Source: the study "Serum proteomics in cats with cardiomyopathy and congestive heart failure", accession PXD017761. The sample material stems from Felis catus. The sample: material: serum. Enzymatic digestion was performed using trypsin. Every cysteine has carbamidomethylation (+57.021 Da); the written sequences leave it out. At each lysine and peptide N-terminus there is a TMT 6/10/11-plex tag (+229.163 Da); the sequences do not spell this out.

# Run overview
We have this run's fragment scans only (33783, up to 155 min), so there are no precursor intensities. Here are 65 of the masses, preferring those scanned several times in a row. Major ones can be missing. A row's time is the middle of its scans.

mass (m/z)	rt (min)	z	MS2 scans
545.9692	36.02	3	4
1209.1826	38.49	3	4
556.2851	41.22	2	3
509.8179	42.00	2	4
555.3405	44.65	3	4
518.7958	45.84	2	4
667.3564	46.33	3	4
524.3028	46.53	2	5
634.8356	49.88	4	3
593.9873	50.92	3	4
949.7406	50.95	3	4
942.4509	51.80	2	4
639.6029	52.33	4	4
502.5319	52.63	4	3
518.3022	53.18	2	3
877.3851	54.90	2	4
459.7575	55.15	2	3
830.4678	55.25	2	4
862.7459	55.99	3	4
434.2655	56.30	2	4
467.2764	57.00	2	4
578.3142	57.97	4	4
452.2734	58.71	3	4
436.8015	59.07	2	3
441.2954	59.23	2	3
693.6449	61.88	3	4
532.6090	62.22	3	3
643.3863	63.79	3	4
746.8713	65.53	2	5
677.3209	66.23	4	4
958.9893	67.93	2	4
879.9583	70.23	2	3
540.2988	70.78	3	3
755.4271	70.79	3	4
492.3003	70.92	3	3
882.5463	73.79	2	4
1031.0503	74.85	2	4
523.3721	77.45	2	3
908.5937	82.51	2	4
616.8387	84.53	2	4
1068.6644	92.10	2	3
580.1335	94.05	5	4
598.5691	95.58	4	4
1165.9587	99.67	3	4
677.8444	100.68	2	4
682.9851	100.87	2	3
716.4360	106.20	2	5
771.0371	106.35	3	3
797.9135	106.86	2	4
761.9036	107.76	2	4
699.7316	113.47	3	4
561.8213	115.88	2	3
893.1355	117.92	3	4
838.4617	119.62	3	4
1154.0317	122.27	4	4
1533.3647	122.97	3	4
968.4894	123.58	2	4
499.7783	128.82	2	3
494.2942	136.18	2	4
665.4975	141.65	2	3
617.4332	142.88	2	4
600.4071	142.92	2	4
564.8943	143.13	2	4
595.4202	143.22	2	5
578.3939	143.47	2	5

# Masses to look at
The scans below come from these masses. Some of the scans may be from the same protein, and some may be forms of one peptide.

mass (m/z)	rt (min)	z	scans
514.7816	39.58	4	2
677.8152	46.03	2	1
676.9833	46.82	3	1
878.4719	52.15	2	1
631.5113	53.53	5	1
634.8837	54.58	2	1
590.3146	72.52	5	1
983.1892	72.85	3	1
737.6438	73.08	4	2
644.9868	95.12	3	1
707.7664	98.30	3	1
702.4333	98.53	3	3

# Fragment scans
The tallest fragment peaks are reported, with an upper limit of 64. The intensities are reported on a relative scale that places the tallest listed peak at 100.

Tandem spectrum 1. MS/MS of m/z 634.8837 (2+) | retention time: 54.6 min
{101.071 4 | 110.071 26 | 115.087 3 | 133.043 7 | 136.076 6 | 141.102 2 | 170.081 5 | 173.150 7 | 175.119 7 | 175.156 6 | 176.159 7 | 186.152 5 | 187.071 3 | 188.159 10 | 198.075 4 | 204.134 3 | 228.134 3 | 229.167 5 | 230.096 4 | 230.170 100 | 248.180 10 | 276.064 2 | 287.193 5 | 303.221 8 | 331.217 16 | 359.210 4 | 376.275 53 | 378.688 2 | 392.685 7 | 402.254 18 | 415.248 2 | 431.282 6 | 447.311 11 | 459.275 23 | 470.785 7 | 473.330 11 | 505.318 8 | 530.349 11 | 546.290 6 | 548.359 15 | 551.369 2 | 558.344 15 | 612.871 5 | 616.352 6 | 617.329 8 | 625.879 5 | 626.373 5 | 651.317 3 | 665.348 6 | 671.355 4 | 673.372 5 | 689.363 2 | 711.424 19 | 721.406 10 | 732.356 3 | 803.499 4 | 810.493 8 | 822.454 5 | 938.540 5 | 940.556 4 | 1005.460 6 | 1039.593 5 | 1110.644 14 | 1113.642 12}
Call: TQVYTAK (very high, 99%)
Source protein: Ig-like domain-containing protein (A0ABI7Y1J8)
Peaks accounted for: 101.071 immonium Q; 136.076 immonium Y; 230.170 whole tag; 303.221 a1; 331.217 b1; 376.275 y1; 431.282 a2; 447.311 y2; 459.275 b2; 530.349 a3; 548.359 y3; 558.344 b3; 625.879 p-H2O++; 626.373 p-NH3++; 711.424 y4; 721.406 b4; 810.493 y5; 822.454 b5; 938.540 y6

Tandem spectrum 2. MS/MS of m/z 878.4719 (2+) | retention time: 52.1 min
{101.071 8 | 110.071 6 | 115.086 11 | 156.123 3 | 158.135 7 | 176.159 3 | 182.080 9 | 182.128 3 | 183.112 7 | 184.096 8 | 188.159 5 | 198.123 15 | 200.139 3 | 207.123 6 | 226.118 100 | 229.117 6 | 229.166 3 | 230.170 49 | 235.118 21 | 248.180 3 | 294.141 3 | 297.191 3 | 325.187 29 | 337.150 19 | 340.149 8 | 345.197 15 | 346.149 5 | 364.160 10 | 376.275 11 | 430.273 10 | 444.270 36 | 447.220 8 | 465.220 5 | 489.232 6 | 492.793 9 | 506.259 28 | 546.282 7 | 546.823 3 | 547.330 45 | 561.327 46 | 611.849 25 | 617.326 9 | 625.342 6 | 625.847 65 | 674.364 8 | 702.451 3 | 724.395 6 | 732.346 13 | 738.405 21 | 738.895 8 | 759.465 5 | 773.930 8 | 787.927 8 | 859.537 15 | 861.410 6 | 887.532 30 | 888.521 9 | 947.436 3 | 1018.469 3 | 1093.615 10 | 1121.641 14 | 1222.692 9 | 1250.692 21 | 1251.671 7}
Call: DKGQPHEPQVY (very high, 99%)
Source protein: Ig-like domain-containing protein (A0ABI7Y1J8)
Peaks accounted for: 101.071 immonium Q; 110.071 immonium H; 182.080 y1; 230.170 whole tag; 325.187 internal PQV; 345.197 b1; 346.149 internal PHE-H2O; 364.160 internal PHE; 489.232 y4-NH3; 492.793 b5++; 506.259 y4; 561.327 b6++; 617.326 b7-NH3++; 625.847 b7++; 674.364 b8++; 702.451 b2; 738.405 b9++; 759.465 b3; 787.927 b10++; 859.537 a4; 887.532 b4; 1121.641 b6; 1222.692 a7; 1250.692 b7

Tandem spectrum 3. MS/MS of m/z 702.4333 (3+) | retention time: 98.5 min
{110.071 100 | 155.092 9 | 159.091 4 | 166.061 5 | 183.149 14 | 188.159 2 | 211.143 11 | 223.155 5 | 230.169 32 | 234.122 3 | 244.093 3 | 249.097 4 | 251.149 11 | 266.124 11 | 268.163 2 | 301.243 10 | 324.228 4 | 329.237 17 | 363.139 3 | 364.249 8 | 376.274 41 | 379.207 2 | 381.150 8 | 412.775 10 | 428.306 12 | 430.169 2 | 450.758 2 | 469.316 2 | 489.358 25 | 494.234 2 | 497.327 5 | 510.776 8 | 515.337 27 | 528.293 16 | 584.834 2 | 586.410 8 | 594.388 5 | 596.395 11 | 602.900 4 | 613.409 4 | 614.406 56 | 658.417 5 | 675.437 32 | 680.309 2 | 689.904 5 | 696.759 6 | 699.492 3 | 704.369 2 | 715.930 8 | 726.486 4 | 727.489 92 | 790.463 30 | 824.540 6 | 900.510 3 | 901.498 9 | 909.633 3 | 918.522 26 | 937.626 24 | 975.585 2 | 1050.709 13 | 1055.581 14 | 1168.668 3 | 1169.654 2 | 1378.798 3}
Call: VVSVLPILHQDWLK (very high, 99%)
Source protein: Ig-like domain-containing protein (A0ABI7Y1J8)
Peaks accounted for: 110.071 immonium H; 159.091 immonium W; 183.149 internal LP-CO; 211.143 internal LP; 223.155 internal LH-CO; 230.169 whole tag; 244.093 internal QD; 251.149 internal LH; 266.124 internal HQ; 301.243 a1; 324.228 internal LPI; 329.237 b1; 376.274 y1; 379.207 internal LHQ; 381.150 internal HQD; 428.306 b2; 430.169 internal QDW; 450.758 y5-H2O++; 489.358 y2; 494.234 internal LHQD; 497.327 b3-H2O; 515.337 b3; 528.293 y6++; 584.834 y7++; 586.410 a4; 594.388 b9++; 596.395 b4-H2O; 614.406 b4; 658.417 b10++; 675.437 y3; 689.904 y9++; 696.759 p-NH3+++; 699.492 a5; 704.369 internal PILHQD; 715.930 b11++; 727.489 b5; 790.463 y4; 824.540 b6; 900.510 y5-H2O; 901.498 y5-NH3; 909.633 a7; 918.522 y5; 937.626 b7; 1050.709 b8; 1055.581 y6; 1168.668 y7; 1378.798 y9

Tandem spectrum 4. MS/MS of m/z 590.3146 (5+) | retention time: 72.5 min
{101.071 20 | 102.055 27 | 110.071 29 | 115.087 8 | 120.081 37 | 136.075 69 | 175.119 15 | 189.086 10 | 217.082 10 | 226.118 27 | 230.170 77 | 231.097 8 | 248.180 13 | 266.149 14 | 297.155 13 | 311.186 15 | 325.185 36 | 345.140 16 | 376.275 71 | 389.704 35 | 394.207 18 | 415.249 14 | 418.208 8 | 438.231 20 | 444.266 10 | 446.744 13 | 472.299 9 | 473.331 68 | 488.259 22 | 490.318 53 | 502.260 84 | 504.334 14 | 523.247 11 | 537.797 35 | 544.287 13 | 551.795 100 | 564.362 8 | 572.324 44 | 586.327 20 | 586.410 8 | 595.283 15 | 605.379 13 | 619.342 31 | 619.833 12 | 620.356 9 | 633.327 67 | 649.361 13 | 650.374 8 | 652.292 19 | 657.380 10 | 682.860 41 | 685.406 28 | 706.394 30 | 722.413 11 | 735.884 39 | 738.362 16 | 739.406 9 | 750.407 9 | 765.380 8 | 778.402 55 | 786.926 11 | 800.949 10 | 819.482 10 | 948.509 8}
Call: GQPHEPQVYVLPPAQEELSENK (very high, 99%)
Source protein: Ig-like domain-containing protein (A0ABI7Y1J8)
Peaks accounted for: 101.071 immonium Q; 102.055 immonium E; 110.071 immonium H; 136.075 immonium Y; 189.086 internal SE-CO; 217.082 internal SE; 226.118 internal QP; 230.170 whole tag; 266.149 internal PPA; 297.155 internal PAQ; 325.185 b4++; 376.275 y1; 389.704 b5++; 394.207 internal PPAQ; 415.249 b2; 438.231 b6++; 490.318 y2; 502.260 b7++; 523.247 internal PPAQE; 551.795 b8++; 633.327 b9++; 649.361 b4; 652.292 internal PPAQEE; 682.860 b10++; 706.394 y4; 735.884 y11++; 739.406 b11++; 750.407 a5; 778.402 b5; 819.482 y5; 948.509 y6

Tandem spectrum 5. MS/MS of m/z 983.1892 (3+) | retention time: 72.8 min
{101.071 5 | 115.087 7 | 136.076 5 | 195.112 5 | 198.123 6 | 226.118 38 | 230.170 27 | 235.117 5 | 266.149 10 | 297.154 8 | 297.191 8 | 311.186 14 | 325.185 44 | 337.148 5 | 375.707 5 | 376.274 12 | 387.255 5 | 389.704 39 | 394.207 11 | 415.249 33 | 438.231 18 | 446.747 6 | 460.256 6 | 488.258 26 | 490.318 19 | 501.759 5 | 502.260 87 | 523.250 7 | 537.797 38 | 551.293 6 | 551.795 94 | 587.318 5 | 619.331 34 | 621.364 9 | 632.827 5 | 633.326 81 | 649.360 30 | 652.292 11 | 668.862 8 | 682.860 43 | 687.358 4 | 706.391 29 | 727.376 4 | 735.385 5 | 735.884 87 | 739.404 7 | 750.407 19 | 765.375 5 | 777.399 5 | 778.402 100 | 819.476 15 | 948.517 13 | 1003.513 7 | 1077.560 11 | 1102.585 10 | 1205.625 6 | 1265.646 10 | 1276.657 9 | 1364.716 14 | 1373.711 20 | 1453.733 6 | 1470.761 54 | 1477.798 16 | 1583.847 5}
Same neutral mass as scan 4, in a different charge state and at about the same time. Recurring here: scan 4's b10++, b11++, y1, y2, y4, y5, y6 and y11++.
Call: GQPHEPQVYVLPPAQEELSENK (very high, 99%)
Source protein: Ig-like domain-containing protein (A0ABI7Y1J8)
Peaks accounted for: 101.071 immonium Q; 136.076 immonium Y; 195.112 internal PP; 198.123 internal QP-CO; 226.118 internal QP; 230.170 whole tag; 235.117 internal PH; 266.149 internal PPA; 297.154 internal PAQ; 325.185 b4++; 376.274 y1; 387.255 a2; 389.704 b5++; 394.207 internal PPAQ; 415.249 b2; 438.231 b6++; 490.318 y2; 502.260 b7++; 523.250 internal PPAQE; 551.795 b8++; 587.318 internal PQVYV; 621.364 a4; 633.326 b9++; 649.360 b4; 652.292 internal PPAQEE; 682.860 b10++; 687.358 y10++; 706.391 y4; 727.376 y11-NH3++; 735.884 y11++; 739.404 b11++; 750.407 a5; 778.402 b5; 819.476 y5; 948.517 y6; 1003.513 b7; 1077.560 y7; 1102.585 b8; 1205.625 y8; 1265.646 b9; 1276.657 y9; 1364.716 b10; 1373.711 y10; 1453.733 y11-NH3; 1470.761 y11; 1477.798 b11; 1583.847 y12

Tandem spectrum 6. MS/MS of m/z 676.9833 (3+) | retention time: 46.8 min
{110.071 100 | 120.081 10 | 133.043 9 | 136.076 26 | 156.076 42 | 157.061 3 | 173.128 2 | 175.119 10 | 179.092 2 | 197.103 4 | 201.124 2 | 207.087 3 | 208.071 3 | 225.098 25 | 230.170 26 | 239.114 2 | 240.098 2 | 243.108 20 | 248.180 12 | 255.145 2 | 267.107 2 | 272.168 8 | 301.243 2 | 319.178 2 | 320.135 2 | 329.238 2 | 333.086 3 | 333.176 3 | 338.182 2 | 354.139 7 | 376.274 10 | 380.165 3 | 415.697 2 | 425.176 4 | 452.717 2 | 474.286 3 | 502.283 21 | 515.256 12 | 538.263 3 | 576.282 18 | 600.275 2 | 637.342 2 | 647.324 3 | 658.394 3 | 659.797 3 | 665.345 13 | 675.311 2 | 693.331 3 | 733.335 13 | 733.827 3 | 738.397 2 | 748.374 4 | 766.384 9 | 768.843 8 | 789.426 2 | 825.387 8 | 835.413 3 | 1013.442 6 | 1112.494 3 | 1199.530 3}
Call: GNTYTCSVSHEALHSH (very high, 99%)
Source protein: Ig-like domain-containing protein (A0ABI7Y1J8)
Peaks accounted for: 110.071 immonium H; 133.043 immonium C(cam); 136.076 immonium Y; 156.076 y1; 225.098 y2-H2O; 230.170 whole tag; 239.114 internal HE-CO; 243.108 y2; 267.107 internal HE; 338.182 internal LHS; 354.139 internal SHE; 380.165 y3; 415.697 y7++; 425.176 internal SHEA; 474.286 a3; 502.283 b3; 647.324 b4-H2O; 659.797 b10-H2O++; 665.345 b4; 675.311 y6-H2O; 693.331 y6; 733.335 b11++; 738.397 a5; 748.374 b5-H2O; 766.384 b5; 768.843 b12++; 825.387 b13++; 1013.442 b7

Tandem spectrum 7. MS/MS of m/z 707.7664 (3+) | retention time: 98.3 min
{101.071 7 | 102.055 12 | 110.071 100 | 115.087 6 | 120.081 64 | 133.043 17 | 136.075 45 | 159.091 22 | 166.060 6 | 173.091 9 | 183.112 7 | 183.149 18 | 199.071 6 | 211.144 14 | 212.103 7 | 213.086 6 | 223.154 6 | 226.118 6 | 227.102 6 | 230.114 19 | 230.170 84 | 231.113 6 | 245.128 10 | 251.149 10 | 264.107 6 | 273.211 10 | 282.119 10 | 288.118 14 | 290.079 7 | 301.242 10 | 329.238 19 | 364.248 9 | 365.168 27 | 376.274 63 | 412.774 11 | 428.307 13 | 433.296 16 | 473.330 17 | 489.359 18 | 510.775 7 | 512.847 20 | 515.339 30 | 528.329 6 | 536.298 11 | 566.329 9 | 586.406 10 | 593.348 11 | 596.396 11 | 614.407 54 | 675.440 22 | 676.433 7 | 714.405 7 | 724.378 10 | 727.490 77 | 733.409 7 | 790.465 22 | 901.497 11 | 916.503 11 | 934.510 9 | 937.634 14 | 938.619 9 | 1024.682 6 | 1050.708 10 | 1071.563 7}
Call: no peptide assigned

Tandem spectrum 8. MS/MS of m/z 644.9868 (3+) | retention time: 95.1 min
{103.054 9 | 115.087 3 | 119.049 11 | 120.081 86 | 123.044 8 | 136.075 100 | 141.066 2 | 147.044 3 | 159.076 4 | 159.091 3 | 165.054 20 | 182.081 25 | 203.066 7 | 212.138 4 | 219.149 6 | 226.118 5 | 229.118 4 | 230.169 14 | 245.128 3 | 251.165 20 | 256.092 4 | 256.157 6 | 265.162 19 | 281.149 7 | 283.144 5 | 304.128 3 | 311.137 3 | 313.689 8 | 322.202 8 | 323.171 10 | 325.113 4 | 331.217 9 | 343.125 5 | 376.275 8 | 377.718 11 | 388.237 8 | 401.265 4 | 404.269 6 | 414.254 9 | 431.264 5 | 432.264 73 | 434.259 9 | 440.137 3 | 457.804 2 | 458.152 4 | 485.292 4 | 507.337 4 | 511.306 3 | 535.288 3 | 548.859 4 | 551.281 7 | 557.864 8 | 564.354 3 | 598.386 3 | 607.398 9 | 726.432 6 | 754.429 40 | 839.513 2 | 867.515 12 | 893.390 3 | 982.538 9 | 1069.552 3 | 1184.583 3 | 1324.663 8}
Call: TTPPQLDSDGTYFVY (very high, 99%)
Source protein: Ig-like domain-containing protein (A0ABI7Y1J8)
Peaks accounted for: 120.081 immonium F; 136.075 immonium Y; 141.066 internal GT-H2O; 159.076 internal GT; 182.081 y1; 203.066 internal DS; 226.118 internal PQ; 229.118 internal LD; 230.169 whole tag; 281.149 y2; 283.144 internal YF-CO; 311.137 internal YF; 323.171 internal PPQ; 331.217 b1; 404.269 a2; 414.254 b2-H2O; 432.264 b2; 511.306 b3-H2O; 551.281 internal PPQLD; 726.432 a5; 754.429 b5; 839.513 a6; 867.515 b6; 982.538 b7; 1324.663 b11-H2O

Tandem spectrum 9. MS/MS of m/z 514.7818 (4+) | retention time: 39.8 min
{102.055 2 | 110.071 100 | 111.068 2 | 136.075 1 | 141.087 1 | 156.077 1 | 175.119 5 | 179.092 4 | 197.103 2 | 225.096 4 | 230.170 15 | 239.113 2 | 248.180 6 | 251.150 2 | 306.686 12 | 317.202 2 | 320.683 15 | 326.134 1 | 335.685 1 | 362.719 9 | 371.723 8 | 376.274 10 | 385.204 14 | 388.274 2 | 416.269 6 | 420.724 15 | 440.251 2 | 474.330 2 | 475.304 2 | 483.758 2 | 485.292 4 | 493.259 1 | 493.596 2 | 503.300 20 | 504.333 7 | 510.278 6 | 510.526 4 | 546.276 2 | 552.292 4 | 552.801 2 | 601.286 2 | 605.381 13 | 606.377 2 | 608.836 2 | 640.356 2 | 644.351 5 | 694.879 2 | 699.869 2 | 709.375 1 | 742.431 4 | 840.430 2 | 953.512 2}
Call: SVSHEALHSHHTQK (very high, 99%)
Source protein: Ig-like domain-containing protein (A0ABI7Y1J8)
Peaks accounted for: 102.055 immonium E; 110.071 immonium H; 197.103 internal SH-CO; 225.096 internal SH; 230.170 whole tag; 239.113 internal HT; 251.150 internal LH; 317.202 b1; 320.683 b4++; 362.719 y4-H2O++; 371.723 y4++; 376.274 y1; 385.204 b5++; 388.274 a2; 416.269 b2; 420.724 b6++; 440.251 y5++; 475.304 a3; 483.758 y6++; 485.292 b3-H2O; 503.300 b3; 504.333 y2; 510.278 p-H2O++++; 510.526 p-NH3++++; 552.292 y7++; 605.381 y3; 608.836 y8++; 640.356 b4; 644.351 y9++; 699.869 y10-H2O++; 742.431 y4; 840.430 b6; 953.512 b7

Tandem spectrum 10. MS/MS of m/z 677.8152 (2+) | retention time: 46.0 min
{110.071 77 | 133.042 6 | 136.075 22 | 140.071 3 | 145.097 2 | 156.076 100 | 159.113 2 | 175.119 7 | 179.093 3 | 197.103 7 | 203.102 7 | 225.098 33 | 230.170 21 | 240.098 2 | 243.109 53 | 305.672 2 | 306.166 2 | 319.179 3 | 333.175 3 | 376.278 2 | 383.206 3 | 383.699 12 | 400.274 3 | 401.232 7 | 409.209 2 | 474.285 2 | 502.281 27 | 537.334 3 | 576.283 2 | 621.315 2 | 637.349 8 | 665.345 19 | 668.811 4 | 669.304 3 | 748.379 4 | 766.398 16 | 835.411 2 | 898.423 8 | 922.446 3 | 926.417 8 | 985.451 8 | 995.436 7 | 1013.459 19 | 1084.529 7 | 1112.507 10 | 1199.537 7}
Against scan 6, this peptide measures about 674.31 Da lighter. Recurring here: that scan's b3, b4, b5, b7, y1 and y2.
Call: GNTYTCSVSH (very high, 99%)
Source protein: Ig-like domain-containing protein (A0ABI7Y1J8)
Peaks accounted for: 110.071 immonium H; 133.042 immonium C(cam); 136.075 immonium Y; 156.076 y1; 225.098 y2-H2O; 230.170 whole tag; 243.109 y2; 401.232 b2; 474.285 a3; 502.281 b3; 637.349 a4; 665.345 b4; 668.811 p-H2O++; 669.304 p-NH3++; 748.379 b5-H2O; 766.398 b5; 898.423 a6; 926.417 b6; 995.436 b7-H2O; 1013.459 b7; 1084.529 a8; 1112.507 b8; 1199.537 b9

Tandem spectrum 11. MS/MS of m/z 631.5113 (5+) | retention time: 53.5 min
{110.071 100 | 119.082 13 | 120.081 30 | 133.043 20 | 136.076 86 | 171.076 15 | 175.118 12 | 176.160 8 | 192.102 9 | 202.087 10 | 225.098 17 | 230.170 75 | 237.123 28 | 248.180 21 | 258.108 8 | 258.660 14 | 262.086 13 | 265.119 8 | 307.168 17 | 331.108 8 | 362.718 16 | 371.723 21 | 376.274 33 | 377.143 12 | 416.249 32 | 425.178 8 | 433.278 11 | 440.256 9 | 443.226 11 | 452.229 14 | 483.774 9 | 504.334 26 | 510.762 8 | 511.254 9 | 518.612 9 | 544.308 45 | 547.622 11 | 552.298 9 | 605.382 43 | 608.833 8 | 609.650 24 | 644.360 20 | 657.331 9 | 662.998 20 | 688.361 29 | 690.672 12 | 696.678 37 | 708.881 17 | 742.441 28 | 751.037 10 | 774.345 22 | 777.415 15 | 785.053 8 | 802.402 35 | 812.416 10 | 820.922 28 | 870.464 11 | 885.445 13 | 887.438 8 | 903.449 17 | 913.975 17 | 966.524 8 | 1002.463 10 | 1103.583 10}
Relative to scan 9, the neutral mass is about 1097.42 Da heavier. The peaks in common include scan 9's y2, y3, y4, y4++, y5++, y7++, y8++ and y9++.
Call: WQSGNTYTCSVSHEALHSHHTQK (very high, 99%)
Source protein: Ig-like domain-containing protein (A0ABI7Y1J8)
Peaks accounted for: 110.071 immonium H; 133.043 immonium C(cam); 136.076 immonium Y; 225.098 internal SH; 230.170 whole tag; 237.123 internal TY-CO; 262.086 internal TC; 265.119 internal TY; 362.718 y4-H2O++; 371.723 y4++; 376.274 y1; 416.249 b1; 425.178 internal SHEA; 440.256 y5++; 483.774 y6++; 504.334 y2; 518.612 y11+++; 544.308 b2; 547.622 y12+++; 552.298 y7++; 605.382 y3; 608.833 y8++; 609.650 y14+++; 644.360 y9++; 662.998 y15+++; 688.361 b4; 696.678 y16+++; 708.881 y10++; 742.441 y4; 751.037 y17+++; 777.415 y11++; 802.402 b5; 812.416 y12-NH3++; 820.922 y12++; 870.464 y13++; 885.445 b6-H2O; 903.449 b6; 913.975 y14++; 966.524 y6; 1103.583 y7

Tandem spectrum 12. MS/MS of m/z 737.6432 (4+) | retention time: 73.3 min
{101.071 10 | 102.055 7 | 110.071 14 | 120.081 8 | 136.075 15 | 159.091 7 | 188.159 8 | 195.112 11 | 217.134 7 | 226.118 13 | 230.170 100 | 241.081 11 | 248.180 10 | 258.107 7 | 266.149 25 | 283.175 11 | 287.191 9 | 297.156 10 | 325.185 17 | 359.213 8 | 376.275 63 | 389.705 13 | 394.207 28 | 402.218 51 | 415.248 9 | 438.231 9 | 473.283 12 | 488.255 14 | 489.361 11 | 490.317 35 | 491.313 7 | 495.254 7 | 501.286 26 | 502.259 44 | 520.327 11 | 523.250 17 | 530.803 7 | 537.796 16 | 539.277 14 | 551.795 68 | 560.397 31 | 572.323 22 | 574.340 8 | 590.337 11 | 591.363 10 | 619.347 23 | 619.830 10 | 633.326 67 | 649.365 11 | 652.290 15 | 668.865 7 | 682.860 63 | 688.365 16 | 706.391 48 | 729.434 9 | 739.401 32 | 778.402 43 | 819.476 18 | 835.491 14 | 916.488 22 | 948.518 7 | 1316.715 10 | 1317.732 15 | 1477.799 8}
The same neutral mass as scan 5, in a different charge state. Recurring here: that scan's b10++, b11, b11++, y1, y2, y4, y5 and y6.
Call: GQPHEPQVYVLPPAQEELSENK (very high, 99%)
Source protein: Ig-like domain-containing protein (A0ABI7Y1J8)
Peaks accounted for: 101.071 immonium Q; 102.055 immonium E; 110.071 immonium H; 136.075 immonium Y; 195.112 internal PP; 226.118 internal QP; 230.170 whole tag; 258.107 internal QE; 266.149 internal PPA; 287.191 b1; 297.156 internal PAQ; 325.185 b4++; 376.275 y1; 389.705 b5++; 394.207 internal PPAQ; 415.248 b2; 438.231 b6++; 490.317 y2; 502.259 b7++; 523.250 internal PPAQE; 551.795 b8++; 633.326 b9++; 649.365 b4; 652.290 internal PPAQEE; 682.860 b10++; 706.391 y4; 739.401 b11++; 778.402 b5; 819.476 y5; 948.518 y6; 1477.799 b11

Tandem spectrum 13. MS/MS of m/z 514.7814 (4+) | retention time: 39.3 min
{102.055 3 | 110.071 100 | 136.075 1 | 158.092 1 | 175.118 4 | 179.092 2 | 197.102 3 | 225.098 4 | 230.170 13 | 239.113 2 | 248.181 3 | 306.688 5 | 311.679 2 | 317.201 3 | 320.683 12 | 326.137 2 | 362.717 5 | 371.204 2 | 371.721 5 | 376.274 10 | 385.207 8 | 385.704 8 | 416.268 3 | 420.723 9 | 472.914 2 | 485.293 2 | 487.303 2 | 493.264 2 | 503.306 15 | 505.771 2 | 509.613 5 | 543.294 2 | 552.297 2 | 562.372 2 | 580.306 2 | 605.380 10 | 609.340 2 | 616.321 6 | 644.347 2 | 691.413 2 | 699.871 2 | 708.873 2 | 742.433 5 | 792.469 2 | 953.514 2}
Same precursor as scan 9. Shared peaks include that scan's b6++, b7, y1, y3, y4, y4++, y7++ and y9++.
Call: SVSHEALHSHHTQK (very high, 99%)
Source protein: Ig-like domain-containing protein (A0ABI7Y1J8)
Peaks accounted for: 102.055 immonium E; 110.071 immonium H; 197.102 internal SH-CO; 225.098 internal SH; 230.170 whole tag; 239.113 internal HT; 311.679 b4-H2O++; 317.201 b1; 320.683 b4++; 362.717 y4-H2O++; 371.721 y4++; 376.274 y1; 385.207 b5++; 416.268 b2; 420.723 b6++; 472.914 y10+++; 485.293 b3-H2O; 487.303 y2-NH3; 503.306 b3; 543.294 y7-H2O++; 552.297 y7++; 580.306 b9-H2O++; 605.380 y3; 644.347 y9++; 699.871 y10-H2O++; 708.873 y10++; 742.433 y4; 953.514 b7

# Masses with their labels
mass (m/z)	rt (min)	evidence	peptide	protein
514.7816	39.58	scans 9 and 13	SVSHEALHSHHTQK	Ig-like domain-containing protein (A0ABI7Y1J8)
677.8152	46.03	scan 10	GNTYTCSVSH	Ig-like domain-containing protein (A0ABI7Y1J8)
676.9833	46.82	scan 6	GNTYTCSVSHEALHSH	Ig-like domain-containing protein (A0ABI7Y1J8)
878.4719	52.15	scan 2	DKGQPHEPQVY	Ig-like domain-containing protein (A0ABI7Y1J8)
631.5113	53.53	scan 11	WQSGNTYTCSVSHEALHSHHTQK	Ig-like domain-containing protein (A0ABI7Y1J8)
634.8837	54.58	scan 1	TQVYTAK	Ig-like domain-containing protein (A0ABI7Y1J8)
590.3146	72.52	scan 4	GQPHEPQVYVLPPAQEELSENK	Ig-like domain-containing protein (A0ABI7Y1J8)
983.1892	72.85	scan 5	GQPHEPQVYVLPPAQEELSENK	Ig-like domain-containing protein (A0ABI7Y1J8)
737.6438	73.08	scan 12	GQPHEPQVYVLPPAQEELSENK	Ig-like domain-containing protein (A0ABI7Y1J8)
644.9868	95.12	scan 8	TTPPQLDSDGTYFVY	Ig-like domain-containing protein (A0ABI7Y1J8)
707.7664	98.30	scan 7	unknown	-
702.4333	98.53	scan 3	VVSVLPILHQDWLK	Ig-like domain-containing protein (A0ABI7Y1J8)

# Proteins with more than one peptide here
- Scans 1, 2, 3, 4, 5, 6, 8, 9, 10, 11, 12 and 13: 9 peptides of Ig-like domain-containing protein (A0ABI7Y1J8). These scans cover residues 304-310, 324-337, 361-384, 417-431 and 441-463 of its 471 residues.